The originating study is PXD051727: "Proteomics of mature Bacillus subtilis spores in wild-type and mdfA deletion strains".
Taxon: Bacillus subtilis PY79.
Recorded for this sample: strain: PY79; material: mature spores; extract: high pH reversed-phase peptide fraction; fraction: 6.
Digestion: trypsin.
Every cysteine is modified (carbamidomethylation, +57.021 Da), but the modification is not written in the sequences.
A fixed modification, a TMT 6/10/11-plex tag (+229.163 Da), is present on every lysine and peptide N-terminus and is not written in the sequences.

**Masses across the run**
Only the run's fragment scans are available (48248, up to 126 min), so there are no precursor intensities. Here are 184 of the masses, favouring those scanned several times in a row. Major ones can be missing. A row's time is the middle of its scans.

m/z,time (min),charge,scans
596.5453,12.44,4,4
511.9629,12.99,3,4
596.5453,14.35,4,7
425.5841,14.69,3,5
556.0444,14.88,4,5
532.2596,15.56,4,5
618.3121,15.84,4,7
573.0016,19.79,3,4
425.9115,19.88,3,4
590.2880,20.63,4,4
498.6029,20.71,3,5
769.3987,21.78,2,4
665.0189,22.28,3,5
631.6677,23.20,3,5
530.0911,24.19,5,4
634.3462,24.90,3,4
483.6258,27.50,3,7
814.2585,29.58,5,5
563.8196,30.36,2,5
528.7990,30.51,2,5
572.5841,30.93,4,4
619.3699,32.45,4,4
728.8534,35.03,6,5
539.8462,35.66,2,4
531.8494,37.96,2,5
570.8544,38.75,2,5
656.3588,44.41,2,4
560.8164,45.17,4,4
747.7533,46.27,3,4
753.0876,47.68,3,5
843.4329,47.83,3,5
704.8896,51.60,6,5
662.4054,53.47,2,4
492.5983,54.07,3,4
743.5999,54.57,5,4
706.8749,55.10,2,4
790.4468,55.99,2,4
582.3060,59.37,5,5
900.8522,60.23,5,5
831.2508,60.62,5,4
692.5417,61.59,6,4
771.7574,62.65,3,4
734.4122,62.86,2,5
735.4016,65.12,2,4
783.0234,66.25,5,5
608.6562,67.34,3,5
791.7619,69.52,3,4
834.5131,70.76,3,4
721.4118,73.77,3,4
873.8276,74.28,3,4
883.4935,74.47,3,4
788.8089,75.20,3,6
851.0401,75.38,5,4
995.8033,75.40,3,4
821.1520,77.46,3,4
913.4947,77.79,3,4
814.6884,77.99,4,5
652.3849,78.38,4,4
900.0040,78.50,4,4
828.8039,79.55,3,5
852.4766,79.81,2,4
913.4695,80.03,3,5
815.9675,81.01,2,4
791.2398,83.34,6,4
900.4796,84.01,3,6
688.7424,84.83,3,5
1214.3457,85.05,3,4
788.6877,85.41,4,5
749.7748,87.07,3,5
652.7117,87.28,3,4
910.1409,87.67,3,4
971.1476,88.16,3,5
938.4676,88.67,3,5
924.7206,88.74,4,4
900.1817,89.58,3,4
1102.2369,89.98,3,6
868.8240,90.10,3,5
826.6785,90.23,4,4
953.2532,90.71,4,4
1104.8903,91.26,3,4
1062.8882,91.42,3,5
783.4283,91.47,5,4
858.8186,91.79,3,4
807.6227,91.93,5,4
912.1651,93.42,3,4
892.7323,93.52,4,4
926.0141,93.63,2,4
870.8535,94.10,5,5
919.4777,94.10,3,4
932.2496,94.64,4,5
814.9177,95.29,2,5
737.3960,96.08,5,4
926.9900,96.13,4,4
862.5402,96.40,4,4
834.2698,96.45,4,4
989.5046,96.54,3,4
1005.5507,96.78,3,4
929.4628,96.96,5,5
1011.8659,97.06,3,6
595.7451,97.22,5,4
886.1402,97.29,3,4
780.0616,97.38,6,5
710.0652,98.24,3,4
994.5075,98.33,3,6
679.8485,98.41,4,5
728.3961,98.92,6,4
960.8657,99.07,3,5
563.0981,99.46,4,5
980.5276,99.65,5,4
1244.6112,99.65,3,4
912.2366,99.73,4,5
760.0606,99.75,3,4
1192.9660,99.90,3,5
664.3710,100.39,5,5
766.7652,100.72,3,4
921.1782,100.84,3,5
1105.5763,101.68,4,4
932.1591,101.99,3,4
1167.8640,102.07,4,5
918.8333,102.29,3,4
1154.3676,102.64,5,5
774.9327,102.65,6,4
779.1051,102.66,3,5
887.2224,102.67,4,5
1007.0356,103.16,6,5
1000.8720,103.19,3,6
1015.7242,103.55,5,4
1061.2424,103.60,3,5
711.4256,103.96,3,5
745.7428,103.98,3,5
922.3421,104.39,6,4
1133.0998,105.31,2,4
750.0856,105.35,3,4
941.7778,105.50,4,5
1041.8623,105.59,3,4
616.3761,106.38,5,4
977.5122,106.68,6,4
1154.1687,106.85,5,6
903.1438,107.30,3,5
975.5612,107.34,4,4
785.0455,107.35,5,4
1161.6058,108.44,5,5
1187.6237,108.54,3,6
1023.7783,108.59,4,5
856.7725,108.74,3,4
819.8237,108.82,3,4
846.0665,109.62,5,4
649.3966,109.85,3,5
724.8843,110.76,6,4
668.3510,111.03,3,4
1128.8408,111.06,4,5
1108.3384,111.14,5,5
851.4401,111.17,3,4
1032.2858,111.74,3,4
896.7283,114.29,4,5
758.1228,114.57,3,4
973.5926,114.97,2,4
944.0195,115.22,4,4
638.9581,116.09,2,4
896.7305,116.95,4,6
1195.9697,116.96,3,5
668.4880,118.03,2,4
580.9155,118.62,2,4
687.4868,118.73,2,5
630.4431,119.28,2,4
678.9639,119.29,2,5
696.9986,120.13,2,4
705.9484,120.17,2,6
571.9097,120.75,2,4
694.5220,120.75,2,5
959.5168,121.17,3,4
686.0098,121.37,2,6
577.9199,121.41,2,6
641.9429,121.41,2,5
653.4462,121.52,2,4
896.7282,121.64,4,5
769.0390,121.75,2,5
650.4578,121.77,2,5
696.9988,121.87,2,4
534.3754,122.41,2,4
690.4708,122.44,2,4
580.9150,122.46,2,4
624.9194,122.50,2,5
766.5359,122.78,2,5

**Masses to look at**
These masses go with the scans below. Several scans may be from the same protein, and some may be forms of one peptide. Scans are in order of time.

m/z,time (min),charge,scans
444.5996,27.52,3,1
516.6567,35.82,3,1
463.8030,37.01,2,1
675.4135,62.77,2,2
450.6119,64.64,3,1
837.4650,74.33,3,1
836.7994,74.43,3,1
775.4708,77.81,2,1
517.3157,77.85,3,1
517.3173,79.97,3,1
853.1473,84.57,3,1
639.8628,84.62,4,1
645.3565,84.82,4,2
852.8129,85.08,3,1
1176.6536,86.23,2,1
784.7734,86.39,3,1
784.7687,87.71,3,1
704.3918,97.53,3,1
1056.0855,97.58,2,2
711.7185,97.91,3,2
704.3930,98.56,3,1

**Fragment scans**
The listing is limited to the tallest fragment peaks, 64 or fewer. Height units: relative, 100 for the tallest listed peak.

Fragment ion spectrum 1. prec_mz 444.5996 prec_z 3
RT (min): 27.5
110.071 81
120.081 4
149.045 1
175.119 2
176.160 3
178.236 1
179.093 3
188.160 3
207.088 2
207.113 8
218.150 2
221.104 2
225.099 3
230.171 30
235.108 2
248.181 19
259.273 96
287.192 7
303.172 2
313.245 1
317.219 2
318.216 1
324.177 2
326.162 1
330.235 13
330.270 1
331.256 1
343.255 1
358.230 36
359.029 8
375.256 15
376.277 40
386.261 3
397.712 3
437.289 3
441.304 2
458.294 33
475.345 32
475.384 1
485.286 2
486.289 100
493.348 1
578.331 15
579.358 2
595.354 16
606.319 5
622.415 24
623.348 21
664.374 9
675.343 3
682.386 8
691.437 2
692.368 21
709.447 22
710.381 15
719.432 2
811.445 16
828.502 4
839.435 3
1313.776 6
ID: GAQHSFVK
Certainty: 99%
Protein: Uncharacterized oxidoreductase YmfI (ymfI, O31767)
Assignments:
110.071 81 [immonium H]
120.081 4 [immonium F]
149.045 1 [?]
175.119 2 [?]
176.160 3 [?]
178.236 1 [?]
179.093 3 [?]
188.160 3 [?]
207.088 2 [int HS-H2O]
207.113 8 [int SF-CO]
218.150 2 [?]
221.104 2 [?]
225.099 3 [int HS]
230.171 30 [cleaved tag]
235.108 2 [int SF]
248.181 19 [?]
259.273 96 [?]
287.192 7 [b1+]
303.172 2 [b4-H2O++]
313.245 1 [?]
317.219 2 [?]
318.216 1 [?]
324.177 2 [?]
326.162 1 [?]
330.235 13 [a2+]
330.270 1 [?]
331.256 1 [?]
343.255 1 [?]
358.230 36 [b2+]
359.029 8 [?]
375.256 15 [?]
376.277 40 [y1+]
386.261 3 [?]
397.712 3 [?]
437.289 3 [?]
441.304 2 [?]
458.294 33 [a3+]
475.345 32 [y2+]
475.384 1 [?]
485.286 2 [?]
486.289 100 [b3+]
493.348 1 [?]
578.331 15 [?]
579.358 2 [?]
595.354 16 [a4+]
606.319 5 [b4-NH3+]
622.415 24 [y3+]
623.348 21 [b4+]
664.374 9 [?]
675.343 3 [?]
682.386 8 [a5+]
691.437 2 [y4-H2O+]
692.368 21 [b5-H2O+]
709.447 22 [y4+]
710.381 15 [b5+]
719.432 2 [?]
811.445 16 [?]
828.502 4 [y5-H2O+]
839.435 3 [b6-H2O+]
1313.776 6 [?]

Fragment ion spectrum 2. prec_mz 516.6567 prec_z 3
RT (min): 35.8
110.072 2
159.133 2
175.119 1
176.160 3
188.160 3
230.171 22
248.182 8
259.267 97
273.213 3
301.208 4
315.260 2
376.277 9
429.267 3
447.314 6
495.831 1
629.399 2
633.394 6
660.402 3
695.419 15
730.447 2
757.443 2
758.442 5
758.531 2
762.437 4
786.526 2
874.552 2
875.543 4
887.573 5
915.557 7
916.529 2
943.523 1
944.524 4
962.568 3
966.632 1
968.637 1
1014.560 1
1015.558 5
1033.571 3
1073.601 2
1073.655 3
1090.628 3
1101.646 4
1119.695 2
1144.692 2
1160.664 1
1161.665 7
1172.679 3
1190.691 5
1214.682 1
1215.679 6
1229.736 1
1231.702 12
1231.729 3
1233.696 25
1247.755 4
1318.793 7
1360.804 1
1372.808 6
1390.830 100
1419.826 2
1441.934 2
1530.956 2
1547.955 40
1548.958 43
ID: AQKEWAK
Certainty: 90%
Protein: Putative aldehyde dehydrogenase AldY (aldY, P94358)
Assignments:
110.072 2 [?]
159.133 2 [?]
175.119 1 [?]
176.160 3 [?]
188.160 3 [?]
230.171 22 [cleaved tag]
248.182 8 [?]
259.267 97 [?]
273.213 3 [a1+]
301.208 4 [b1+]
315.260 2 [?]
376.277 9 [y1+]
429.267 3 [b2+]
447.314 6 [y2+]
495.831 1 [?]
629.399 2 [?]
633.394 6 [y3+]
660.402 3 [?]
695.419 15 [?]
730.447 2 [?]
757.443 2 [?]
758.442 5 [?]
758.531 2 [a3+]
762.437 4 [y4+]
786.526 2 [b3+]
874.552 2 [?]
875.543 4 [?]
887.573 5 [?]
915.557 7 [?]
916.529 2 [?]
943.523 1 [?]
944.524 4 [?]
962.568 3 [?]
966.632 1 [?]
968.637 1 [?]
1014.560 1 [?]
1015.558 5 [?]
1033.571 3 [?]
1073.601 2 [?]
1073.655 3 [a5+]
1090.628 3 [?]
1101.646 4 [b5+]
1119.695 2 [y5+]
1144.692 2 [a6+]
1160.664 1 [?]
1161.665 7 [?]
1172.679 3 [b6+]
1190.691 5 [?]
1214.682 1 [?]
1215.679 6 [?]
1229.736 1 [y6-H2O+]
1231.702 12 [?]
1231.729 3 [?]
1233.696 25 [?]
1247.755 4 [y6+]
1318.793 7 [?]
1360.804 1 [?]
1372.808 6 [?]
1390.830 100 [?]
1419.826 2 [?]
1441.934 2 [?]
1530.956 2 [?]
1547.955 40 [precursor+]
1548.958 43 [precursor+ isotope]

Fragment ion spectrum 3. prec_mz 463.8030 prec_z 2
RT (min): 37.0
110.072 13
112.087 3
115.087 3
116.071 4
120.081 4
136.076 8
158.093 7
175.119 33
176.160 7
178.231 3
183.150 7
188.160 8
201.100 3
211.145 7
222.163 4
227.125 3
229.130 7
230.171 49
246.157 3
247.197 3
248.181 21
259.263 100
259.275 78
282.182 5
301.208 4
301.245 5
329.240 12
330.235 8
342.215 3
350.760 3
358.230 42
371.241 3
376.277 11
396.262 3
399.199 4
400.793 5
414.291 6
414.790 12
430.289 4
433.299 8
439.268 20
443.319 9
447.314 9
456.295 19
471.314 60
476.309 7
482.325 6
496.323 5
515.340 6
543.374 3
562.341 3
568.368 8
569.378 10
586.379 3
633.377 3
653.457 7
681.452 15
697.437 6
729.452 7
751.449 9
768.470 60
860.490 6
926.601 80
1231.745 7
ID: no reliable match

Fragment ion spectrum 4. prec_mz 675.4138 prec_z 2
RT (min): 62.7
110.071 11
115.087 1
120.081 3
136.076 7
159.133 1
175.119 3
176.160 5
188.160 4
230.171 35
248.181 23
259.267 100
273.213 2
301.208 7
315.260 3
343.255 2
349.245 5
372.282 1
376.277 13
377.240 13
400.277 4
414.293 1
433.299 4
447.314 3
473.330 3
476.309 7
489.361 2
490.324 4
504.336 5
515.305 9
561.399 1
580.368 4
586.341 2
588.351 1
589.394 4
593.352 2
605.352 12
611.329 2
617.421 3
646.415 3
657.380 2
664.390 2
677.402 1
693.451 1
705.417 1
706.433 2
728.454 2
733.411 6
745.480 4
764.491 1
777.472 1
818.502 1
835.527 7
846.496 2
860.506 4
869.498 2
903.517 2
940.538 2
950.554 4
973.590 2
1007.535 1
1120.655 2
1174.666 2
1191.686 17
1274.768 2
ID: AVDAAIFGK
Certainty: 99%
Protein: Putative aldehyde dehydrogenase AldY (aldY, P94358)
Assignments:
110.071 11 [?]
115.087 1 [?]
120.081 3 [immonium F]
136.076 7 [?]
159.133 1 [?]
175.119 3 [?]
176.160 5 [?]
188.160 4 [?]
230.171 35 [cleaved tag]
248.181 23 [?]
259.267 100 [?]
273.213 2 [a1+]
301.208 7 [b1+]
315.260 3 [?]
343.255 2 [?]
349.245 5 [?]
372.282 1 [a2+]
376.277 13 [y1+]
377.240 13 [?]
400.277 4 [b2+]
414.293 1 [?]
433.299 4 [y2+]
447.314 3 [?]
473.330 3 [?]
476.309 7 [?]
489.361 2 [?]
490.324 4 [?]
504.336 5 [?]
515.305 9 [b3+]
561.399 1 [?]
580.368 4 [y3+]
586.341 2 [b4+]
588.351 1 [?]
589.394 4 [?]
593.352 2 [?]
605.352 12 [?]
611.329 2 [?]
617.421 3 [?]
646.415 3 [?]
657.380 2 [b5+]
664.390 2 [?]
677.402 1 [?]
693.451 1 [y4+]
705.417 1 [?]
706.433 2 [?]
728.454 2 [?]
733.411 6 [?]
745.480 4 [?]
764.491 1 [y5+]
777.472 1 [?]
818.502 1 [y6-NH3+]
835.527 7 [y6+]
846.496 2 [?]
860.506 4 [?]
869.498 2 [?]
903.517 2 [?]
940.538 2 [?]
950.554 4 [y7+]
973.590 2 [?]
1007.535 1 [?]
1120.655 2 [?]
1174.666 2 [?]
1191.686 17 [?]
1274.768 2 [?]
Probable co-eluting peptide: FIDQLGAK (2+), giving y2+ 447.314, b2+ 490.324, y3+ 504.336, b3+ 605.352, y4+ 617.421, b4+ 733.411, y5+ 745.480, b5+ 846.496, y6+ 860.506, b6+ 903.517, y7+ 973.590

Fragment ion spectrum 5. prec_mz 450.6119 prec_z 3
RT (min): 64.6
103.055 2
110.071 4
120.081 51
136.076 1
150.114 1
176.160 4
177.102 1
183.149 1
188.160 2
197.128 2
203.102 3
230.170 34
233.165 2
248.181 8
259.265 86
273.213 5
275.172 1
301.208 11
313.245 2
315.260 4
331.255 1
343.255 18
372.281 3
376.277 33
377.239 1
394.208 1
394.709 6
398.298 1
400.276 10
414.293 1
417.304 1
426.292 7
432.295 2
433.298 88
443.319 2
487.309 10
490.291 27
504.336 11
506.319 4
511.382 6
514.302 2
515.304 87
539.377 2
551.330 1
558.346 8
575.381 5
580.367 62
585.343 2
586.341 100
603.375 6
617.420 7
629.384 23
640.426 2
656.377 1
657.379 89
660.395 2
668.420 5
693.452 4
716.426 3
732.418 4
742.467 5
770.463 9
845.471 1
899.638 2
The same neutral mass as scan 4, in a different charge state, but 2 min later. Shared peaks include scan 4's b2+, b3+, b4+, b5+, y1+, y2+, y3+ and y4+.
ID: AVDAAIFGK
Certainty: 99%
Protein: Putative aldehyde dehydrogenase AldY (aldY, P94358)
Assignments:
103.055 2 [?]
110.071 4 [?]
120.081 51 [immonium F]
136.076 1 [?]
150.114 1 [?]
176.160 4 [?]
177.102 1 [?]
183.149 1 [?]
188.160 2 [?]
197.128 2 [?]
203.102 3 [?]
230.170 34 [cleaved tag]
233.165 2 [?]
248.181 8 [?]
259.265 86 [?]
273.213 5 [a1+]
275.172 1 [?]
301.208 11 [b1+]
313.245 2 [?]
315.260 4 [?]
331.255 1 [?]
343.255 18 [?]
372.281 3 [a2+]
376.277 33 [y1+]
377.239 1 [?]
394.208 1 [?]
394.709 6 [?]
398.298 1 [?]
400.276 10 [b2+]
414.293 1 [?]
417.304 1 [?]
426.292 7 [?]
432.295 2 [?]
433.298 88 [y2+]
443.319 2 [?]
487.309 10 [a3+]
490.291 27 [?]
504.336 11 [?]
506.319 4 [?]
511.382 6 [?]
514.302 2 [?]
515.304 87 [b3+]
539.377 2 [?]
551.330 1 [?]
558.346 8 [a4+]
575.381 5 [?]
580.367 62 [y3+]
585.343 2 [?]
586.341 100 [b4+]
603.375 6 [?]
617.420 7 [?]
629.384 23 [a5+]
640.426 2 [?]
656.377 1 [?]
657.379 89 [b5+]
660.395 2 [?]
668.420 5 [?]
693.452 4 [y4+]
716.426 3 [?]
732.418 4 [?]
742.467 5 [a6+]
770.463 9 [b6+]
845.471 1 [?]
899.638 2 [?]

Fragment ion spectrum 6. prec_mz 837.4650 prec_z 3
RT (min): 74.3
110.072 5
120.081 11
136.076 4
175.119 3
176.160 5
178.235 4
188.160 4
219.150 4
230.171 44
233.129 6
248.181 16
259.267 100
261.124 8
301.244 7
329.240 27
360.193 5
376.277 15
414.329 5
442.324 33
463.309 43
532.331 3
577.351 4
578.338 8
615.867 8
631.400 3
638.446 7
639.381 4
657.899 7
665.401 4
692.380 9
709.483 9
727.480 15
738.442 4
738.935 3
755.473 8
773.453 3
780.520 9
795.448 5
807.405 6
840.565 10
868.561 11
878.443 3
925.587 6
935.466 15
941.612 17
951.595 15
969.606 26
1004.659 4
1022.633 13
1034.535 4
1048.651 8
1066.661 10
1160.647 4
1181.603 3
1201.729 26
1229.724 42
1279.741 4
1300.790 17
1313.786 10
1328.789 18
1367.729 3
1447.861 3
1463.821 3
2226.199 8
ID: RVGNVLTPYVFVGADNN(+0.98)SK as its M+1 isotope
Certainty: 85%
Close rivals: RVGNVLTPYVFVGADN(+0.98)NSK as its M+1 isotope (5%)
Protein: Putative aldehyde dehydrogenase AldY (aldY, P94358)
Assignments (top candidate):
110.072 5 [?]
120.081 11 [immonium F]
136.076 4 [immonium Y]
175.119 3 [?]
176.160 5 [?]
178.235 4 [?]
188.160 4 [?]
219.150 4 [?]
230.171 44 [cleaved tag]
233.129 6 [?]
248.181 16 [?]
259.267 100 [?]
261.124 8 [?]
301.244 7 [?]
329.240 27 [?]
360.193 5 [int PYV]
376.277 15 [y1+]
414.329 5 [?]
442.324 33 [?]
463.309 43 [y2+]
532.331 3 [?]
577.351 4 [?]
578.338 8 [y3+]
615.867 8 [?]
631.400 3 [?]
638.446 7 [?]
639.381 4 [b4-NH3+]
657.899 7 [?]
665.401 4 [?]
692.380 9 [y4+]
709.483 9 [?]
727.480 15 [a5+]
738.442 4 [?]
738.935 3 [?]
755.473 8 [b5+]
773.453 3 [?]
780.520 9 [?]
795.448 5 [?]
807.405 6 [y5+]
840.565 10 [a6+]
868.561 11 [b6+]
878.443 3 [y6+]
925.587 6 [?]
935.466 15 [y7+]
941.612 17 [a7+]
951.595 15 [b7-H2O+]
969.606 26 [b7+]
1004.659 4 [?]
1022.633 13 [?]
1034.535 4 [y8+]
1048.651 8 [b8-H2O+]
1066.661 10 [b8+]
1160.647 4 [?]
1181.603 3 [y9+]
1201.729 26 [a9+]
1229.724 42 [b9+]
1279.741 4 [?]
1300.790 17 [a10+]
1313.786 10 [?]
1328.789 18 [b10+]
1367.729 3 [?]
1447.861 3 [?]
1463.821 3 [?]
2226.199 8 [?]

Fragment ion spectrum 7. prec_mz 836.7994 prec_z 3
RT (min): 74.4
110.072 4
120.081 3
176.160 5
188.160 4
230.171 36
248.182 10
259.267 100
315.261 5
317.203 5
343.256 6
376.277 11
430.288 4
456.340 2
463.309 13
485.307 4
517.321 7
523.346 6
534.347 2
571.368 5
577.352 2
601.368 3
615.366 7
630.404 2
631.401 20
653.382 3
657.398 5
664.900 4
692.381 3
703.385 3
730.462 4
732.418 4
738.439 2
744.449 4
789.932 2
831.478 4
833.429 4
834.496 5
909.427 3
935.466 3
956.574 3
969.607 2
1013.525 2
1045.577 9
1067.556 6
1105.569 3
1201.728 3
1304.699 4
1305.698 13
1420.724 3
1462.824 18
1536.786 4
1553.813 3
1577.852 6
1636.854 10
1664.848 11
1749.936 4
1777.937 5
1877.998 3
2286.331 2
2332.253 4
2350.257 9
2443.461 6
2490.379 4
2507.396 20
ID: RVGNVLTPYVFVGADNNSK
Certainty: 90%
Protein: Putative aldehyde dehydrogenase AldY (aldY, P94358)
Assignments:
110.072 4 [?]
120.081 3 [immonium F]
176.160 5 [?]
188.160 4 [?]
230.171 36 [cleaved tag]
248.182 10 [?]
259.267 100 [?]
315.261 5 [?]
317.203 5 [?]
343.256 6 [?]
376.277 11 [y1+]
430.288 4 [?]
456.340 2 [?]
463.309 13 [y2+]
485.307 4 [b7++]
517.321 7 [?]
523.346 6 [?]
534.347 2 [?]
571.368 5 [?]
577.352 2 [y3+]
601.368 3 [?]
615.366 7 [b9++]
630.404 2 [?]
631.401 20 [?]
653.382 3 [?]
657.398 5 [?]
664.900 4 [b10++]
692.381 3 [?]
703.385 3 [?]
730.462 4 [?]
732.418 4 [?]
738.439 2 [b11++]
744.449 4 [?]
789.932 2 [?]
831.478 4 [?]
833.429 4 [?]
834.496 5 [?]
909.427 3 [?]
935.466 3 [?]
956.574 3 [?]
969.607 2 [b7+]
1013.525 2 [?]
1045.577 9 [?]
1067.556 6 [?]
1105.569 3 [?]
1201.728 3 [?]
1304.699 4 [?]
1305.698 13 [?]
1420.724 3 [?]
1462.824 18 [?]
1536.786 4 [?]
1553.813 3 [?]
1577.852 6 [?]
1636.854 10 [?]
1664.848 11 [?]
1749.936 4 [?]
1777.937 5 [?]
1877.998 3 [?]
2286.331 2 [?]
2332.253 4 [?]
2350.257 9 [?]
2443.461 6 [?]
2490.379 4 [?]
2507.396 20 [?]

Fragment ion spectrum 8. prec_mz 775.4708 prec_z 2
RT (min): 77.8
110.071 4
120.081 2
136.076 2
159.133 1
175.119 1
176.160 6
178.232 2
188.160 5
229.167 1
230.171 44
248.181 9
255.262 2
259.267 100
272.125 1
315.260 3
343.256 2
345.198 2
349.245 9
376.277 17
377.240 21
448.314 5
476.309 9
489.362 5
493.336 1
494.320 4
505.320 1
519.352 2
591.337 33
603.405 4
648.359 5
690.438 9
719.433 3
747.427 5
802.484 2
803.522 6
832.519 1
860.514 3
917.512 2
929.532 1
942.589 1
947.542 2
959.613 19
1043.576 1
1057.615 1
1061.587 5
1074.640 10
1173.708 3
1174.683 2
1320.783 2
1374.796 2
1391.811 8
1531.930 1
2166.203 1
ID: FVN(+0.98)GVLSNIK
Certainty: 99%
Protein: Transcription antitermination protein NusB (nusB, P54520)
Assignments:
110.071 4 [?]
120.081 2 [immonium F]
136.076 2 [?]
159.133 1 [?]
175.119 1 [?]
176.160 6 [?]
178.232 2 [?]
188.160 5 [?]
229.167 1 [?]
230.171 44 [cleaved tag]
248.181 9 [?]
255.262 2 [?]
259.267 100 [?]
272.125 1 [int VN(+0.98)G]
315.260 3 [?]
343.256 2 [?]
345.198 2 [?]
349.245 9 [a1+]
376.277 17 [y1+]
377.240 21 [b1+]
448.314 5 [a2+]
476.309 9 [b2+]
489.362 5 [y2+]
493.336 1 [?]
494.320 4 [?]
505.320 1 [?]
519.352 2 [?]
591.337 33 [b3+]
603.405 4 [y3+]
648.359 5 [b4+]
690.438 9 [y4+]
719.433 3 [a5+]
747.427 5 [b5+]
802.484 2 [?]
803.522 6 [y5+]
832.519 1 [a6+]
860.514 3 [b6+]
917.512 2 [?]
929.532 1 [b7-H2O+]
942.589 1 [y7-NH3+]
947.542 2 [b7+]
959.613 19 [y7+]
1043.576 1 [b8-H2O+]
1057.615 1 [y8-NH3+]
1061.587 5 [b8+]
1074.640 10 [y8+]
1173.708 3 [y9+]
1174.683 2 [?]
1320.783 2 [?]
1374.796 2 [?]
1391.811 8 [?]
1531.930 1 [?]
2166.203 1 [?]

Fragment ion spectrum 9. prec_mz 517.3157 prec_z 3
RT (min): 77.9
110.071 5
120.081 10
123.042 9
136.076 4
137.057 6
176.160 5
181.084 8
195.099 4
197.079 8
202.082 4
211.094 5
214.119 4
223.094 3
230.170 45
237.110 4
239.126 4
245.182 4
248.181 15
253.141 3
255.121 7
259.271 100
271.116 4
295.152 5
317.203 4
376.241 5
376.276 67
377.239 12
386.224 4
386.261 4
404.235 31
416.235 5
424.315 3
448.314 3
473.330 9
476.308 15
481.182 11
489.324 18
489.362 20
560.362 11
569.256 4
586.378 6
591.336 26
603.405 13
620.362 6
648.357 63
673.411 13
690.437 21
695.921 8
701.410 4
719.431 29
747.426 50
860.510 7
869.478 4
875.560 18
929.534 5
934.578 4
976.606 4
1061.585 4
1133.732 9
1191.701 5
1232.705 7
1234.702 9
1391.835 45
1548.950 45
The same neutral mass as scan 8, at another charge and at about the same time. Shared peaks include scan 8's b4+, b5+, b6+, b8+, y1+, y2+, y3+ and y4+.
ID: FVN(+0.98)GVLSNIK
Certainty: 99%
Protein: Transcription antitermination protein NusB (nusB, P54520)
Assignments:
110.071 5 [?]
120.081 10 [immonium F]
123.042 9 [?]
136.076 4 [?]
137.057 6 [?]
176.160 5 [?]
181.084 8 [?]
195.099 4 [?]
197.079 8 [?]
202.082 4 [?]
211.094 5 [?]
214.119 4 [?]
223.094 3 [?]
230.170 45 [cleaved tag]
237.110 4 [?]
239.126 4 [?]
245.182 4 [y2++]
248.181 15 [?]
253.141 3 [?]
255.121 7 [?]
259.271 100 [?]
271.116 4 [?]
295.152 5 [?]
317.203 4 [?]
376.241 5 [?]
376.276 67 [y1+]
377.239 12 [b1+]
386.224 4 [?]
386.261 4 [?]
404.235 31 [?]
416.235 5 [?]
424.315 3 [?]
448.314 3 [a2+]
473.330 9 [?]
476.308 15 [b2+]
481.182 11 [?]
489.324 18 [?]
489.362 20 [y2+]
560.362 11 [?]
569.256 4 [?]
586.378 6 [y3-NH3+]
591.336 26 [b3+]
603.405 13 [y3+]
620.362 6 [a4+]
648.357 63 [b4+]
673.411 13 [y4-NH3+]
690.437 21 [y4+]
695.921 8 [?]
701.410 4 [?]
719.431 29 [a5+]
747.426 50 [b5+]
860.510 7 [b6+]
869.478 4 [?]
875.560 18 [?]
929.534 5 [b7-H2O+]
934.578 4 [?]
976.606 4 [?]
1061.585 4 [b8+]
1133.732 9 [?]
1191.701 5 [?]
1232.705 7 [?]
1234.702 9 [?]
1391.835 45 [?]
1548.950 45 [?]

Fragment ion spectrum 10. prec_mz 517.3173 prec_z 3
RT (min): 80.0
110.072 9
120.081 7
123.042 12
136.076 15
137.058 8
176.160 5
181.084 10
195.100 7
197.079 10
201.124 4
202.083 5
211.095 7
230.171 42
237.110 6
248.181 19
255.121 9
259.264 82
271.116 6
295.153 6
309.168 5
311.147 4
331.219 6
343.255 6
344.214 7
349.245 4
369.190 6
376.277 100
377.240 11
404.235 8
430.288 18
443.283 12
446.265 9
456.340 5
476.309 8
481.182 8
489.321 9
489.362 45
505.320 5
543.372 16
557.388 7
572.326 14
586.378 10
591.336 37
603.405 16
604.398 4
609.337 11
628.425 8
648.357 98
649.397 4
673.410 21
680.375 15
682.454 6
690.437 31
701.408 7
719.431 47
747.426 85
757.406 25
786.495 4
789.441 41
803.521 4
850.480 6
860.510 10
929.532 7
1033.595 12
Same neutral mass as scan 8, at another charge, but 2 min later. The peaks in common include that scan's b4+, b5+, b6+, y1+, y2+, y3+, y4+ and y5+.
ID: FVN(+0.98)GVLSNIK
Certainty: 99%
Protein: Transcription antitermination protein NusB (nusB, P54520)
Assignments:
110.072 9 [?]
120.081 7 [immonium F]
123.042 12 [?]
136.076 15 [?]
137.058 8 [?]
176.160 5 [?]
181.084 10 [?]
195.100 7 [?]
197.079 10 [?]
201.124 4 [int LS]
202.083 5 [int SN]
211.095 7 [?]
230.171 42 [cleaved tag]
237.110 6 [?]
248.181 19 [?]
255.121 9 [?]
259.264 82 [?]
271.116 6 [?]
295.153 6 [?]
309.168 5 [?]
311.147 4 [?]
331.219 6 [?]
343.255 6 [?]
344.214 7 [?]
349.245 4 [a1+]
369.190 6 [?]
376.277 100 [y1+]
377.240 11 [b1+]
404.235 8 [?]
430.288 18 [?]
443.283 12 [y6-NH3++]
446.265 9 [?]
456.340 5 [?]
476.309 8 [b2+]
481.182 8 [?]
489.321 9 [?]
489.362 45 [y2+]
505.320 5 [?]
543.372 16 [?]
557.388 7 [?]
572.326 14 [?]
586.378 10 [y3-NH3+]
591.336 37 [b3+]
603.405 16 [y3+]
604.398 4 [?]
609.337 11 [?]
628.425 8 [?]
648.357 98 [b4+]
649.397 4 [?]
673.410 21 [y4-NH3+]
680.375 15 [?]
682.454 6 [?]
690.437 31 [y4+]
701.408 7 [?]
719.431 47 [a5+]
747.426 85 [b5+]
757.406 25 [?]
786.495 4 [y5-NH3+]
789.441 41 [?]
803.521 4 [y5+]
850.480 6 [?]
860.510 10 [b6+]
929.532 7 [b7-H2O+]
1033.595 12 [?]

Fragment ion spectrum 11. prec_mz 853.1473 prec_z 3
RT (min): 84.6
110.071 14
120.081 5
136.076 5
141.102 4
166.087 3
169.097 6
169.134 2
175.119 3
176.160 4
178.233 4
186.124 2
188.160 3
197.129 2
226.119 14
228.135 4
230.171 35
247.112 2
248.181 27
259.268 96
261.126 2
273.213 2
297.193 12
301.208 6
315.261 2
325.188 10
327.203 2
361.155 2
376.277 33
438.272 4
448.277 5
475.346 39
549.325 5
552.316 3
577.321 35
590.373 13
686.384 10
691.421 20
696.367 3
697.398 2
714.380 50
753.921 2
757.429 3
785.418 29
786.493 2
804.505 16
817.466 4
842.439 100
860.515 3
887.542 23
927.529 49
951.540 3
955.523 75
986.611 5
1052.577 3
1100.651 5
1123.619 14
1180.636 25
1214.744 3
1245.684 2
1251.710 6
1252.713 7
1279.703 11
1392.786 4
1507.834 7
ID: AFEHAGLPAGVLNVM(+15.99)LTDVK as its M+1 isotope
Certainty: 98%
Protein: Putative aldehyde dehydrogenase AldY (aldY, P94358)
Assignments:
110.071 14 [immonium H]
120.081 5 [immonium F]
136.076 5 [?]
141.102 4 [int PA-CO]
166.087 3 [?]
169.097 6 [int PA]
169.134 2 [?]
175.119 3 [?]
176.160 4 [?]
178.233 4 [?]
186.124 2 [?]
188.160 3 [?]
197.129 2 [?]
226.119 14 [int PAG]
228.135 4 [int LN]
230.171 35 [cleaved tag]
247.112 2 [int VM(+15.99)]
248.181 27 [?]
259.268 96 [?]
261.126 2 [int M(+15.99)L]
273.213 2 [a1+]
297.193 12 [?]
301.208 6 [b1+]
315.261 2 [?]
325.188 10 [int PAGV]
327.203 2 [int VLN]
361.155 2 [int NVM(+15.99)]
376.277 33 [y1+]
438.272 4 [int PAGVL]
448.277 5 [b2+]
475.346 39 [y2+]
549.325 5 [a3+]
552.316 3 [int PAGVLN]
577.321 35 [b3+]
590.373 13 [y3+]
686.384 10 [a4+]
691.421 20 [y4+]
696.367 3 [b4-H2O+]
697.398 2 [?]
714.380 50 [b4+]
753.921 2 [b13++]
757.429 3 [?]
785.418 29 [b5+]
786.493 2 [y5-H2O+]
804.505 16 [y5+]
817.466 4 [?]
842.439 100 [b6+]
860.515 3 [?]
887.542 23 [y6-CH4SO+]
927.529 49 [a7+]
951.540 3 [y6+]
955.523 75 [b7+]
986.611 5 [y7-CH4SO+]
1052.577 3 [b8+]
1100.651 5 [y8-CH4SO+]
1123.619 14 [b9+]
1180.636 25 [b10+]
1214.744 3 [?]
1245.684 2 [?]
1251.710 6 [a11+]
1252.713 7 [a11+ isotope]
1279.703 11 [b11+]
1392.786 4 [b12+]
1507.834 7 [?]

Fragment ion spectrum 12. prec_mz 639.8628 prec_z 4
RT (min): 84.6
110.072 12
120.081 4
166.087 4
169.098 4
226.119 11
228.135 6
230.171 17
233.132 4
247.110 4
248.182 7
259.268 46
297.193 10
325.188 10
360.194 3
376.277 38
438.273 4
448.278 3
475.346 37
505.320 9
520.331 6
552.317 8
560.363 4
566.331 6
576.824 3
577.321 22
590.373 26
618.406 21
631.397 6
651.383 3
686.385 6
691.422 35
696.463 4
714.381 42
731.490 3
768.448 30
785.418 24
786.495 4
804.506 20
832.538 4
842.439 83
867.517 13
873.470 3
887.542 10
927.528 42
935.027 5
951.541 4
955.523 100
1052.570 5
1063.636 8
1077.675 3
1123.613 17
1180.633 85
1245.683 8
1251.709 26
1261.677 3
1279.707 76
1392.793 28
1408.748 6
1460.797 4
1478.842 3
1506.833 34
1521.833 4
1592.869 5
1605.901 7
ID: AFEHAGLPAGVLNVM(+15.99)LTDVK
Certainty: 99%
Protein: Putative aldehyde dehydrogenase AldY (aldY, P94358)
Assignments:
110.072 12 [immonium H]
120.081 4 [immonium F]
166.087 4 [?]
169.098 4 [int PA]
226.119 11 [int PAG]
228.135 6 [int LN]
230.171 17 [cleaved tag]
233.132 4 [?]
247.110 4 [int VM(+15.99)]
248.182 7 [?]
259.268 46 [?]
297.193 10 [?]
325.188 10 [int PAGV]
360.194 3 [int VM(+15.99)L]
376.277 38 [y1+]
438.273 4 [int PAGVL]
448.278 3 [b2+]
475.346 37 [y2+]
505.320 9 [?]
520.331 6 [?]
552.317 8 [int PAGVLN]
560.363 4 [?]
566.331 6 [?]
576.824 3 [?]
577.321 22 [b3+]
590.373 26 [y3+]
618.406 21 [?]
631.397 6 [?]
651.383 3 [?]
686.385 6 [a4+]
691.422 35 [y4+]
696.463 4 [?]
714.381 42 [b4+]
731.490 3 [?]
768.448 30 [?]
785.418 24 [b5+]
786.495 4 [y5-H2O+]
804.506 20 [y5+]
832.538 4 [?]
842.439 83 [b6+]
867.517 13 [?]
873.470 3 [?]
887.542 10 [y6-CH4SO+]
927.528 42 [a7+]
935.027 5 [?]
951.541 4 [y6+]
955.523 100 [b7+]
1052.570 5 [b8+]
1063.636 8 [?]
1077.675 3 [?]
1123.613 17 [b9+]
1180.633 85 [b10+]
1245.683 8 [?]
1251.709 26 [a11+]
1261.677 3 [?]
1279.707 76 [b11+]
1392.793 28 [b12+]
1408.748 6 [?]
1460.797 4 [?]
1478.842 3 [a13+]
1506.833 34 [b13+]
1521.833 4 [?]
1592.869 5 [?]
1605.901 7 [b14+]

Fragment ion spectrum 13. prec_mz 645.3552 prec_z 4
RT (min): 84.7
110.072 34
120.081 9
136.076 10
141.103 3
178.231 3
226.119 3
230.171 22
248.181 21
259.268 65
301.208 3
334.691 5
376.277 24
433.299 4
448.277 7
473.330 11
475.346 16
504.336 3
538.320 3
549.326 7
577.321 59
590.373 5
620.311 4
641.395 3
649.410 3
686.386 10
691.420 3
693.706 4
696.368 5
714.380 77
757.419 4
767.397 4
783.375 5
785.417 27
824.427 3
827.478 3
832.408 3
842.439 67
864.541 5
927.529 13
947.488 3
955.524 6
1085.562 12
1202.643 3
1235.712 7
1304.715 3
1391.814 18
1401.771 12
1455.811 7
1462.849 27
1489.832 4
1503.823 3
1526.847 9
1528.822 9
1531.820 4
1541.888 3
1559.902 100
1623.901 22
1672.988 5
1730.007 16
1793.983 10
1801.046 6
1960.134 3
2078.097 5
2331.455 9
ID: no reliable match

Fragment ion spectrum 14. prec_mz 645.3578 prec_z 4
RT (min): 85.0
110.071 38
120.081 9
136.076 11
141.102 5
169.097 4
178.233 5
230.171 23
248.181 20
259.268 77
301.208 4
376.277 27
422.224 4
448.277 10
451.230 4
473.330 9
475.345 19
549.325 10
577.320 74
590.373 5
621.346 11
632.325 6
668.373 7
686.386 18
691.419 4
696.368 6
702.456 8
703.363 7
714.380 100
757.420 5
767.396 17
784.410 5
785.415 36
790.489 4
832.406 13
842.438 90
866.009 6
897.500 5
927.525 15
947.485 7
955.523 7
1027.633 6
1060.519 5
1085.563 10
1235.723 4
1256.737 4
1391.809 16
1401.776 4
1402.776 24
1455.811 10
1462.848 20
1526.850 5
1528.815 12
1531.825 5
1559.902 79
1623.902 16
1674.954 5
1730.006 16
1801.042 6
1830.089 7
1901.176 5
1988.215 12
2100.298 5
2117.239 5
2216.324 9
ID: none found

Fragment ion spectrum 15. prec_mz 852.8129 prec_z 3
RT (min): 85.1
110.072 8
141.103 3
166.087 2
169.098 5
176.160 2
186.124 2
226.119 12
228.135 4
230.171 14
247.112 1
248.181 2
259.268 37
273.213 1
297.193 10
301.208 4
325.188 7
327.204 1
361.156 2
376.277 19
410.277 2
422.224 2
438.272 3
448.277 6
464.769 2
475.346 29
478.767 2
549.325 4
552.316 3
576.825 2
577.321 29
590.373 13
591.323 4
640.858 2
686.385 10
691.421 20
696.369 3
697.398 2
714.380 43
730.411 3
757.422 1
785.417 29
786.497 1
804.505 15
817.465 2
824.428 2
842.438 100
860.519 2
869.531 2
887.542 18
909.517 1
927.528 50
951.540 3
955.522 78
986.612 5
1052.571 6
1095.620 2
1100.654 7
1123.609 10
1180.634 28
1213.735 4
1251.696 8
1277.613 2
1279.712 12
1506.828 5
Same neutral mass as scan 12, at another charge and at about the same time. Shared peaks include that scan's b11+, b13+, y1+, y2+, y3+, y4+, y5+ and y6+.
ID: AFEHAGLPAGVLNVM(+15.99)LTDVK
Certainty: 99%
Protein: Putative aldehyde dehydrogenase AldY (aldY, P94358)
Assignments:
110.072 8 [immonium H]
141.103 3 [int PA-CO]
166.087 2 [?]
169.098 5 [int PA]
176.160 2 [?]
186.124 2 [?]
226.119 12 [int PAG]
228.135 4 [int LN]
230.171 14 [cleaved tag]
247.112 1 [int VM(+15.99)]
248.181 2 [?]
259.268 37 [?]
273.213 1 [a1+]
297.193 10 [?]
301.208 4 [b1+]
325.188 7 [int PAGV]
327.204 1 [int VLN]
361.156 2 [int NVM(+15.99)]
376.277 19 [y1+]
410.277 2 [?]
422.224 2 [?]
438.272 3 [int PAGVL]
448.277 6 [b2+]
464.769 2 [?]
475.346 29 [y2+]
478.767 2 [?]
549.325 4 [a3+]
552.316 3 [int PAGVLN]
576.825 2 [?]
577.321 29 [b3+]
590.373 13 [y3+]
591.323 4 [?]
640.858 2 [?]
686.385 10 [a4+]
691.421 20 [y4+]
696.369 3 [b4-H2O+]
697.398 2 [?]
714.380 43 [b4+]
730.411 3 [?]
757.422 1 [a5+]
785.417 29 [b5+]
786.497 1 [y5-H2O+]
804.505 15 [y5+]
817.465 2 [?]
824.428 2 [b6-H2O+]
842.438 100 [b6+]
860.519 2 [?]
869.531 2 [?]
887.542 18 [y6-CH4SO+]
909.517 1 [?]
927.528 50 [a7+]
951.540 3 [y6+]
955.522 78 [b7+]
986.612 5 [y7-CH4SO+]
1052.571 6 [b8+]
1095.620 2 [a9+]
1100.654 7 [y8-CH4SO+]
1123.609 10 [b9+]
1180.634 28 [b10+]
1213.735 4 [y9-CH4SO+]
1251.696 8 [?]
1277.613 2 [?]
1279.712 12 [b11+]
1506.828 5 [b13+]

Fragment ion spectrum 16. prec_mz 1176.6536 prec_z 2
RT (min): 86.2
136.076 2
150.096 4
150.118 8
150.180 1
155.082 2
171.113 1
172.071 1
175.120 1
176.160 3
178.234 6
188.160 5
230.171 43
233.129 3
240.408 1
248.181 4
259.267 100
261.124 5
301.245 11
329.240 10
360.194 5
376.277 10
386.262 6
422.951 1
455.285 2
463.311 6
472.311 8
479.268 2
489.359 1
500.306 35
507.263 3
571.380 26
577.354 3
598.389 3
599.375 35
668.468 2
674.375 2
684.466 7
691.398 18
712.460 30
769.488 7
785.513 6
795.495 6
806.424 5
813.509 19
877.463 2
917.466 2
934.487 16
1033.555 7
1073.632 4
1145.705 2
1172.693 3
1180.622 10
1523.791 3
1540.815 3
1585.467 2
Compared with scan 7, this peptide measures about 156.08 Da lighter. Shared peaks include scan 7's y1+, y2+ and y3+. Moved by the same mass: scan 7's b7+ to 813.509 (b6+ here).
ID: VGNVLTPYVFVGADNNSK
Certainty: 99%
Protein: Putative aldehyde dehydrogenase AldY (aldY, P94358)
Assignments:
136.076 2 [immonium Y]
150.096 4 [?]
150.118 8 [?]
150.180 1 [?]
155.082 2 [?]
171.113 1 [?]
172.071 1 [int GN]
175.120 1 [?]
176.160 3 [?]
178.234 6 [?]
188.160 5 [?]
230.171 43 [cleaved tag]
233.129 3 [int PY-CO]
240.408 1 [?]
248.181 4 [?]
259.267 100 [?]
261.124 5 [int PY]
301.245 11 [a1+]
329.240 10 [b1+]
360.194 5 [int PYV]
376.277 10 [y1+]
386.262 6 [b2+]
422.951 1 [?]
455.285 2 [?]
463.311 6 [y2+]
472.311 8 [a3+]
479.268 2 [?]
489.359 1 [?]
500.306 35 [b3+]
507.263 3 [int PYVF]
571.380 26 [a4+]
577.354 3 [y3+]
598.389 3 [?]
599.375 35 [b4+]
668.468 2 [?]
674.375 2 [y4-NH3+]
684.466 7 [a5+]
691.398 18 [y4+]
712.460 30 [b5+]
769.488 7 [?]
785.513 6 [a6+]
795.495 6 [b6-H2O+]
806.424 5 [y5+]
813.509 19 [b6+]
877.463 2 [y6+]
917.466 2 [y7-NH3+]
934.487 16 [y7+]
1033.555 7 [y8+]
1073.632 4 [b8+]
1145.705 2 [?]
1172.693 3 [b9+]
1180.622 10 [y9+]
1523.791 3 [?]
1540.815 3 [?]
1585.467 2 [?]

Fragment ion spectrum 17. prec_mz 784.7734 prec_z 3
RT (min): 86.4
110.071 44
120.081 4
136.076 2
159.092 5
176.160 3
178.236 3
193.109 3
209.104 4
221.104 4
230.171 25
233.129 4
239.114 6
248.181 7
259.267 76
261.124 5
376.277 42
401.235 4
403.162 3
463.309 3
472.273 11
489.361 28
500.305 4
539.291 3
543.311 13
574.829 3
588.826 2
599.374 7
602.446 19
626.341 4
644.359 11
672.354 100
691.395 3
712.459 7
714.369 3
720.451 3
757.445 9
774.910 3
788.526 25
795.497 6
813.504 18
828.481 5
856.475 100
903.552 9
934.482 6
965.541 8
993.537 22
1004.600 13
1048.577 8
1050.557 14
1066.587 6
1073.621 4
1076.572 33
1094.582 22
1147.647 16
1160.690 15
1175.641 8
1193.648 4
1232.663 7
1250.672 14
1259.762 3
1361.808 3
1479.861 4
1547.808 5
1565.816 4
Same neutral mass as scan 16, in a different charge state and at about the same time. Shared peaks include scan 16's b4+, b5+, b6+, b8+, y1+, y2+, y4+ and y7+.
ID: VGNVLTPYVFVGADNNSK
Certainty: 90%
Protein: Putative aldehyde dehydrogenase AldY (aldY, P94358)
Assignments:
110.071 44 [?]
120.081 4 [immonium F]
136.076 2 [immonium Y]
159.092 5 [?]
176.160 3 [?]
178.236 3 [?]
193.109 3 [?]
209.104 4 [?]
221.104 4 [?]
230.171 25 [cleaved tag]
233.129 4 [?]
239.114 6 [?]
248.181 7 [?]
259.267 76 [?]
261.124 5 [?]
376.277 42 [y1+]
401.235 4 [?]
403.162 3 [?]
463.309 3 [y2+]
472.273 11 [?]
489.361 28 [?]
500.305 4 [b3+]
539.291 3 [?]
543.311 13 [?]
574.829 3 [?]
588.826 2 [?]
599.374 7 [b4+]
602.446 19 [?]
626.341 4 [?]
644.359 11 [?]
672.354 100 [?]
691.395 3 [y4+]
712.459 7 [b5+]
714.369 3 [?]
720.451 3 [?]
757.445 9 [?]
774.910 3 [?]
788.526 25 [?]
795.497 6 [b6-H2O+]
813.504 18 [b6+]
828.481 5 [?]
856.475 100 [?]
903.552 9 [?]
934.482 6 [y7+]
965.541 8 [?]
993.537 22 [?]
1004.600 13 [?]
1048.577 8 [?]
1050.557 14 [?]
1066.587 6 [?]
1073.621 4 [b8+]
1076.572 33 [?]
1094.582 22 [?]
1147.647 16 [?]
1160.690 15 [?]
1175.641 8 [?]
1193.648 4 [?]
1232.663 7 [?]
1250.672 14 [?]
1259.762 3 [?]
1361.808 3 [?]
1479.861 4 [?]
1547.808 5 [?]
1565.816 4 [?]

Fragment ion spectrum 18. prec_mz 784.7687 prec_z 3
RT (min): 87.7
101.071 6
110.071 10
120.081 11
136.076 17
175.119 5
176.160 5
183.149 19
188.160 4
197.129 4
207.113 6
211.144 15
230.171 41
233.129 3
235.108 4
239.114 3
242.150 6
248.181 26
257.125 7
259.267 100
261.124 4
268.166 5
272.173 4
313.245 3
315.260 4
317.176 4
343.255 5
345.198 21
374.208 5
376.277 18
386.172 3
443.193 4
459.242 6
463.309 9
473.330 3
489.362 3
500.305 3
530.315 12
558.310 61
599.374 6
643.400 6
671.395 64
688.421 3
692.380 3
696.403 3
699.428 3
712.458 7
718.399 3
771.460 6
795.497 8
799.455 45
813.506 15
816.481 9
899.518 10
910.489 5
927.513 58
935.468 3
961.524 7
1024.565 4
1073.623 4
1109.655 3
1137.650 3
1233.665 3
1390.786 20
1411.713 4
The same neutral mass as scan 16, at another charge. Recurring here: that scan's b3+, b4+, b5+, b6+, b8+, y1+ and y2+.
ID: VGNVLTPYVFVGADNNSK
Certainty: 90%
Protein: Putative aldehyde dehydrogenase AldY (aldY, P94358)
Assignments:
101.071 6 [?]
110.071 10 [?]
120.081 11 [immonium F]
136.076 17 [immonium Y]
175.119 5 [?]
176.160 5 [?]
183.149 19 [?]
188.160 4 [?]
197.129 4 [?]
207.113 6 [?]
211.144 15 [?]
230.171 41 [cleaved tag]
233.129 3 [?]
235.108 4 [?]
239.114 3 [?]
242.150 6 [?]
248.181 26 [?]
257.125 7 [?]
259.267 100 [?]
261.124 4 [?]
268.166 5 [?]
272.173 4 [?]
313.245 3 [?]
315.260 4 [?]
317.176 4 [?]
343.255 5 [?]
345.198 21 [?]
374.208 5 [?]
376.277 18 [y1+]
386.172 3 [?]
443.193 4 [?]
459.242 6 [?]
463.309 9 [y2+]
473.330 3 [?]
489.362 3 [?]
500.305 3 [b3+]
530.315 12 [?]
558.310 61 [?]
599.374 6 [b4+]
643.400 6 [?]
671.395 64 [?]
688.421 3 [?]
692.380 3 [?]
696.403 3 [?]
699.428 3 [?]
712.458 7 [b5+]
718.399 3 [?]
771.460 6 [?]
795.497 8 [b6-H2O+]
799.455 45 [?]
813.506 15 [b6+]
816.481 9 [?]
899.518 10 [?]
910.489 5 [?]
927.513 58 [?]
935.468 3 [?]
961.524 7 [?]
1024.565 4 [?]
1073.623 4 [b8+]
1109.655 3 [?]
1137.650 3 [?]
1233.665 3 [?]
1390.786 20 [?]
1411.713 4 [?]

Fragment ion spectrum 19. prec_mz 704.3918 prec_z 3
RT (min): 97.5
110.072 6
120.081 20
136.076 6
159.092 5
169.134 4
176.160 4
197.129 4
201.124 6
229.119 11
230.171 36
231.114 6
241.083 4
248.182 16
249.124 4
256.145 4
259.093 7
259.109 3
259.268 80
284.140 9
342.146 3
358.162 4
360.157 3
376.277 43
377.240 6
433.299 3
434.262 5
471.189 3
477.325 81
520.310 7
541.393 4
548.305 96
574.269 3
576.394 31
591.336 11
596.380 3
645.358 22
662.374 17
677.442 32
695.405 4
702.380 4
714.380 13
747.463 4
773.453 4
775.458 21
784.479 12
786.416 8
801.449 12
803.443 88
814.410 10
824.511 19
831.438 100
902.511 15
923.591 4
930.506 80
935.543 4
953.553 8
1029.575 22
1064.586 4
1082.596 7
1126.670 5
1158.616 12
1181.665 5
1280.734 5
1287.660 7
ID: FGNPWVVEEFTVTK
Certainty: 99%
Protein: Putative aldehyde dehydrogenase AldY (aldY, P94358)
Assignments:
110.072 6 [?]
120.081 20 [immonium F]
136.076 6 [?]
159.092 5 [immonium W]
169.134 4 [?]
176.160 4 [?]
197.129 4 [?]
201.124 6 [int TV]
229.119 11 [int VE]
230.171 36 [cleaved tag]
231.114 6 [int FT-H2O]
241.083 4 [int EE-H2O]
248.182 16 [?]
249.124 4 [int FT]
256.145 4 [int PW-CO]
259.093 7 [int EE]
259.109 3 [?]
259.268 80 [?]
284.140 9 [int PW]
342.146 3 [?]
358.162 4 [int VEE]
360.157 3 [?]
376.277 43 [y1+]
377.240 6 [b1+]
433.299 3 [?]
434.262 5 [b2+]
471.189 3 [?]
477.325 81 [y2+]
520.310 7 [a3+]
541.393 4 [?]
548.305 96 [b3+]
574.269 3 [?]
576.394 31 [y3+]
591.336 11 [y8++]
596.380 3 [?]
645.358 22 [b4+]
662.374 17 [?]
677.442 32 [y4+]
695.405 4 [?]
702.380 4 [?]
714.380 13 [?]
747.463 4 [?]
773.453 4 [?]
775.458 21 [?]
784.479 12 [?]
786.416 8 [?]
801.449 12 [?]
803.443 88 [a5+]
814.410 10 [b5-NH3+]
824.511 19 [y5+]
831.438 100 [b5+]
902.511 15 [a6+]
923.591 4 [?]
930.506 80 [b6+]
935.543 4 [y6-H2O+]
953.553 8 [y6+]
1029.575 22 [b7+]
1064.586 4 [y7-H2O+]
1082.596 7 [y7+]
1126.670 5 [?]
1158.616 12 [b8+]
1181.665 5 [y8+]
1280.734 5 [y9+]
1287.660 7 [b9+]

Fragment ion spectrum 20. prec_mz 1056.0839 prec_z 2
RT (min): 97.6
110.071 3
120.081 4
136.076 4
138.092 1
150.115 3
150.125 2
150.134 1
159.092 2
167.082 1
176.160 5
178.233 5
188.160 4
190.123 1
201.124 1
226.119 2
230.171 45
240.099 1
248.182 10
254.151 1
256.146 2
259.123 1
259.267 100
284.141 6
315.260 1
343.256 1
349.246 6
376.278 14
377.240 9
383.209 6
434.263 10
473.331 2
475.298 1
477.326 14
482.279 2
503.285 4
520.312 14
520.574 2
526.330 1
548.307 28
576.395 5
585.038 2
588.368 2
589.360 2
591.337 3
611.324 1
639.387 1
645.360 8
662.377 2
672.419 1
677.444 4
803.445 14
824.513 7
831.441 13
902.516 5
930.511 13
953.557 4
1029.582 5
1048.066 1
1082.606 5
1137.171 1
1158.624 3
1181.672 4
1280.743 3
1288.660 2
Same neutral mass as scan 19, at another charge and at about the same time. The peaks in common include that scan's y3+, y4+, y5+, y6+, y7+, y8+, y8++ and y9+.
ID: FGNPWVVEEFTVTK
Certainty: 99%
Protein: Putative aldehyde dehydrogenase AldY (aldY, P94358)
Assignments:
110.071 3 [?]
120.081 4 [immonium F]
136.076 4 [?]
138.092 1 [?]
150.115 3 [?]
150.125 2 [?]
150.134 1 [?]
159.092 2 [immonium W]
167.082 1 [?]
176.160 5 [?]
178.233 5 [?]
188.160 4 [?]
190.123 1 [?]
201.124 1 [int TV]
226.119 2 [?]
230.171 45 [cleaved tag]
240.099 1 [?]
248.182 10 [?]
254.151 1 [?]
256.146 2 [int PW-CO]
259.123 1 [?]
259.267 100 [?]
284.141 6 [int PW]
315.260 1 [?]
343.256 1 [?]
349.246 6 [a1+]
376.278 14 [y1+]
377.240 9 [b1+]
383.209 6 [int PWV]
434.263 10 [b2+]
473.331 2 [?]
475.298 1 [?]
477.326 14 [y2+]
482.279 2 [int PWVV]
503.285 4 [?]
520.312 14 [a3+]
520.574 2 [?]
526.330 1 [?]
548.307 28 [b3+]
576.395 5 [y3+]
585.038 2 [?]
588.368 2 [?]
589.360 2 [?]
591.337 3 [y8++]
611.324 1 [int PWVVE]
639.387 1 [?]
645.360 8 [b4+]
662.377 2 [?]
672.419 1 [?]
677.444 4 [y4+]
803.445 14 [a5+]
824.513 7 [y5+]
831.441 13 [b5+]
902.516 5 [a6+]
930.511 13 [b6+]
953.557 4 [y6+]
1029.582 5 [b7+]
1048.066 1 [?]
1082.606 5 [y7+]
1137.171 1 [?]
1158.624 3 [b8+]
1181.672 4 [y8+]
1280.743 3 [y9+]
1288.660 2 [?]

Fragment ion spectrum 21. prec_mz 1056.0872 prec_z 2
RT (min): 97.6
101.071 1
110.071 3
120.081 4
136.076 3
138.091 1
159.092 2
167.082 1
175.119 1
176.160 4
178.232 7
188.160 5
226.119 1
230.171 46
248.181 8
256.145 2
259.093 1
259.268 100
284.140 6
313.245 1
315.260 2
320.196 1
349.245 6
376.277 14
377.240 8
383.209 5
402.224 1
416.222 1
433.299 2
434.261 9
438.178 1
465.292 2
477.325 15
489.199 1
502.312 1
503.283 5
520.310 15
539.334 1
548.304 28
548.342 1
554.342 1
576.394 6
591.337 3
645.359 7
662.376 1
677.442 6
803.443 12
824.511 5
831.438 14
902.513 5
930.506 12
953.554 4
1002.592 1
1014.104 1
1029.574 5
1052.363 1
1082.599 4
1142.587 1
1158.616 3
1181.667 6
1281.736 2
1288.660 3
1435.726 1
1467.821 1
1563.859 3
Same neutral mass as scan 19, at another charge and at about the same time. Shared peaks include that scan's y2+, y3+, y4+, y5+, y6+, y7+, y8+ and y8++.
ID: FGNPWVVEEFTVTK
Certainty: 99%
Protein: Putative aldehyde dehydrogenase AldY (aldY, P94358)
Assignments:
101.071 1 [?]
110.071 3 [?]
120.081 4 [immonium F]
136.076 3 [?]
138.091 1 [?]
159.092 2 [immonium W]
167.082 1 [?]
175.119 1 [?]
176.160 4 [?]
178.232 7 [?]
188.160 5 [?]
226.119 1 [?]
230.171 46 [cleaved tag]
248.181 8 [?]
256.145 2 [int PW-CO]
259.093 1 [int EE]
259.268 100 [?]
284.140 6 [int PW]
313.245 1 [?]
315.260 2 [?]
320.196 1 [?]
349.245 6 [a1+]
376.277 14 [y1+]
377.240 8 [b1+]
383.209 5 [int PWV]
402.224 1 [?]
416.222 1 [?]
433.299 2 [?]
434.261 9 [b2+]
438.178 1 [?]
465.292 2 [?]
477.325 15 [y2+]
489.199 1 [?]
502.312 1 [?]
503.283 5 [?]
520.310 15 [a3+]
539.334 1 [?]
548.304 28 [b3+]
548.342 1 [?]
554.342 1 [?]
576.394 6 [y3+]
591.337 3 [y8++]
645.359 7 [b4+]
662.376 1 [?]
677.442 6 [y4+]
803.443 12 [a5+]
824.511 5 [y5+]
831.438 14 [b5+]
902.513 5 [a6+]
930.506 12 [b6+]
953.554 4 [y6+]
1002.592 1 [?]
1014.104 1 [?]
1029.574 5 [b7+]
1052.363 1 [?]
1082.599 4 [y7+]
1142.587 1 [?]
1158.616 3 [b8+]
1181.667 6 [y8+]
1281.736 2 [?]
1288.660 3 [?]
1435.726 1 [?]
1467.821 1 [?]
1563.859 3 [y11+]

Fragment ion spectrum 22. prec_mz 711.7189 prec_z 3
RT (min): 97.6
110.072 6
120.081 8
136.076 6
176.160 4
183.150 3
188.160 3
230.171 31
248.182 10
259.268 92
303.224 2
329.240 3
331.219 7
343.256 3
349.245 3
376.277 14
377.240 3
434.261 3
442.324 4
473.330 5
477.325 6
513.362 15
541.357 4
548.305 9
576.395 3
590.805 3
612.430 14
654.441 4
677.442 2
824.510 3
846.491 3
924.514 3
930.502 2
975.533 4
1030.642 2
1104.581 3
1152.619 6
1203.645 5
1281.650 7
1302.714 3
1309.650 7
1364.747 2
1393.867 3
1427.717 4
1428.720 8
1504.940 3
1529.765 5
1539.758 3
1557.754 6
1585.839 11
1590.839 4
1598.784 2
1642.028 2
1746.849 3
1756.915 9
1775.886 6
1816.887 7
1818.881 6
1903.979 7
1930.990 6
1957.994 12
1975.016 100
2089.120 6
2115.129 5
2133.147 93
Relative to scan 21, the neutral mass is about 21.98 Da heavier. Shared peaks include scan 21's b2+, b3+, b6+, y1+, y2+, y3+, y4+ and y5+. Moved by the same mass: scan 21's y6+ to 975.533, y7+ to 1104.581, y8+ to 1203.645, y11+ to 1585.839.
ID: FGNPWVVEEFTVTK and a sodium ion in place of a proton (+21.982 Da), position not fixed by the fragments
Certainty: 90%
Protein: Putative aldehyde dehydrogenase AldY (aldY, P94358)
Assignments:
110.072 6 [?]
120.081 8 [immonium F]
136.076 6 [?]
176.160 4 [?]
183.150 3 [?]
188.160 3 [?]
230.171 31 [cleaved tag]
248.182 10 [?]
259.268 92 [?]
303.224 2 [?]
329.240 3 [?]
331.219 7 [?]
343.256 3 [?]
349.245 3 [a1+]
376.277 14 [y1+]
377.240 3 [b1+]
434.261 3 [b2+]
442.324 4 [?]
473.330 5 [?]
477.325 6 [y2+]
513.362 15 [?]
541.357 4 [?]
548.305 9 [b3+]
576.395 3 [y3+]
590.805 3 [?]
612.430 14 [?]
654.441 4 [?]
677.442 2 [y4+]
824.510 3 [y5+]
846.491 3 [?]
924.514 3 [?]
930.502 2 [b6+]
975.533 4 [y6+]
1030.642 2 [?]
1104.581 3 [y7+]
1152.619 6 [?]
1203.645 5 [y8+]
1281.650 7 [a9+]
1302.714 3 [y9+]
1309.650 7 [b9+]
1364.747 2 [?]
1393.867 3 [?]
1427.717 4 [?]
1428.720 8 [?]
1504.940 3 [?]
1529.765 5 [a11+]
1539.758 3 [b11-H2O+]
1557.754 6 [b11+]
1585.839 11 [y11+]
1590.839 4 [?]
1598.784 2 [?]
1642.028 2 [?]
1746.849 3 [?]
1756.915 9 [y13+]
1775.886 6 [?]
1816.887 7 [?]
1818.881 6 [?]
1903.979 7 [?]
1930.990 6 [?]
1957.994 12 [?]
1975.016 100 [?]
2089.120 6 [?]
2115.129 5 [?]
2133.147 93 [precursor+]

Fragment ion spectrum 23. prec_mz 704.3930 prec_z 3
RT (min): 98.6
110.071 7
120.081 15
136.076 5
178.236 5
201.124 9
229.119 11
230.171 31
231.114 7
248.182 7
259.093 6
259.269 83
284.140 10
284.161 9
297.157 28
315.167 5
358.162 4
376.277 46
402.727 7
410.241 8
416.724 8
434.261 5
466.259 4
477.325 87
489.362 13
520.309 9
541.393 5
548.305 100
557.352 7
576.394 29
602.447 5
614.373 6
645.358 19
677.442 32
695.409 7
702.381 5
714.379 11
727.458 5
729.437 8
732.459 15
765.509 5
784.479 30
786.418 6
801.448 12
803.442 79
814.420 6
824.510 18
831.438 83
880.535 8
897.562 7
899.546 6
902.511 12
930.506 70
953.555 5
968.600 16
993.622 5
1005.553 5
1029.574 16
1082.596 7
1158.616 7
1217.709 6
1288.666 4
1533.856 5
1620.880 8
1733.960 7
Same neutral mass as scan 21, in a different charge state. The peaks in common include scan 21's b8+, y1+, y2+, y3+, y4+, y5+, y6+ and y7+.
ID: FGNPWVVEEFTVTK
Certainty: 99%
Protein: Putative aldehyde dehydrogenase AldY (aldY, P94358)
Assignments:
110.071 7 [?]
120.081 15 [immonium F]
136.076 5 [?]
178.236 5 [?]
201.124 9 [int TV]
229.119 11 [int VE]
230.171 31 [cleaved tag]
231.114 7 [?]
248.182 7 [?]
259.093 6 [int EE]
259.269 83 [?]
284.140 10 [int PW]
284.161 9 [?]
297.157 28 [?]
315.167 5 [?]
358.162 4 [int VEE]
376.277 46 [y1+]
402.727 7 [?]
410.241 8 [?]
416.724 8 [?]
434.261 5 [b2+]
466.259 4 [?]
477.325 87 [y2+]
489.362 13 [?]
520.309 9 [a3+]
541.393 5 [?]
548.305 100 [b3+]
557.352 7 [?]
576.394 29 [y3+]
602.447 5 [?]
614.373 6 [?]
645.358 19 [b4+]
677.442 32 [y4+]
695.409 7 [?]
702.381 5 [?]
714.379 11 [?]
727.458 5 [?]
729.437 8 [?]
732.459 15 [?]
765.509 5 [?]
784.479 30 [?]
786.418 6 [?]
801.448 12 [?]
803.442 79 [a5+]
814.420 6 [?]
824.510 18 [y5+]
831.438 83 [b5+]
880.535 8 [?]
897.562 7 [?]
899.546 6 [?]
902.511 12 [a6+]
930.506 70 [b6+]
953.555 5 [y6+]
968.600 16 [?]
993.622 5 [?]
1005.553 5 [?]
1029.574 16 [b7+]
1082.596 7 [y7+]
1158.616 7 [b8+]
1217.709 6 [?]
1288.666 4 [?]
1533.856 5 [?]
1620.880 8 [?]
1733.960 7 [?]

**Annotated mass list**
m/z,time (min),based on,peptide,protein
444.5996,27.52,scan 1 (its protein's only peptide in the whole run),GAQHSFVK,ymfI (rests on one peptide)
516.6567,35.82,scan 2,AQKEWAK,aldY
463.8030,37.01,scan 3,no label,-
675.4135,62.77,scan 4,AVDAAIFGK,aldY
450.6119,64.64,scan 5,AVDAAIFGK,aldY
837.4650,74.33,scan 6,RVGNVLTPYVFVGADNN(+0.98)SK as its M+1 isotope,aldY
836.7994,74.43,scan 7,RVGNVLTPYVFVGADNNSK,aldY
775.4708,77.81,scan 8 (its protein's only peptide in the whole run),FVN(+0.98)GVLSNIK,nusB (rests on one peptide)
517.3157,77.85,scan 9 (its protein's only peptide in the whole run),FVN(+0.98)GVLSNIK,nusB (rests on one peptide)
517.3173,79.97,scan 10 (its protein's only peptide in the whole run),FVN(+0.98)GVLSNIK,nusB (rests on one peptide)
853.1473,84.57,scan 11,AFEHAGLPAGVLNVM(+15.99)LTDVK as its M+1 isotope,aldY
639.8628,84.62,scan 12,AFEHAGLPAGVLNVM(+15.99)LTDVK,aldY
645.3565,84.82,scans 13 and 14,no label,-
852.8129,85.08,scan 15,AFEHAGLPAGVLNVM(+15.99)LTDVK,aldY
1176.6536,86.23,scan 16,VGNVLTPYVFVGADNNSK,aldY
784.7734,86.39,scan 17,VGNVLTPYVFVGADNNSK,aldY
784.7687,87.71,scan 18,VGNVLTPYVFVGADNNSK,aldY
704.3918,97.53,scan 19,FGNPWVVEEFTVTK,aldY
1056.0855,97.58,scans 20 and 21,FGNPWVVEEFTVTK,aldY
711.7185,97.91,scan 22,FGNPWVVEEFTVTK with a sodium ion in place of a proton (+21.982 Da) (unlocalised),aldY
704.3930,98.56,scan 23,FGNPWVVEEFTVTK,aldY

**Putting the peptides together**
- Scans 2, 4, 5, 6, 7, 11, 12, 15, 16, 17, 18, 19, 20, 21, 22 and 23: 6 peptides of Putative aldehyde dehydrogenase AldY (aldY, P94358). These scans cover residues 56-62, 193-212, 271-279, 358-376 and 459-472 of its 485 residues.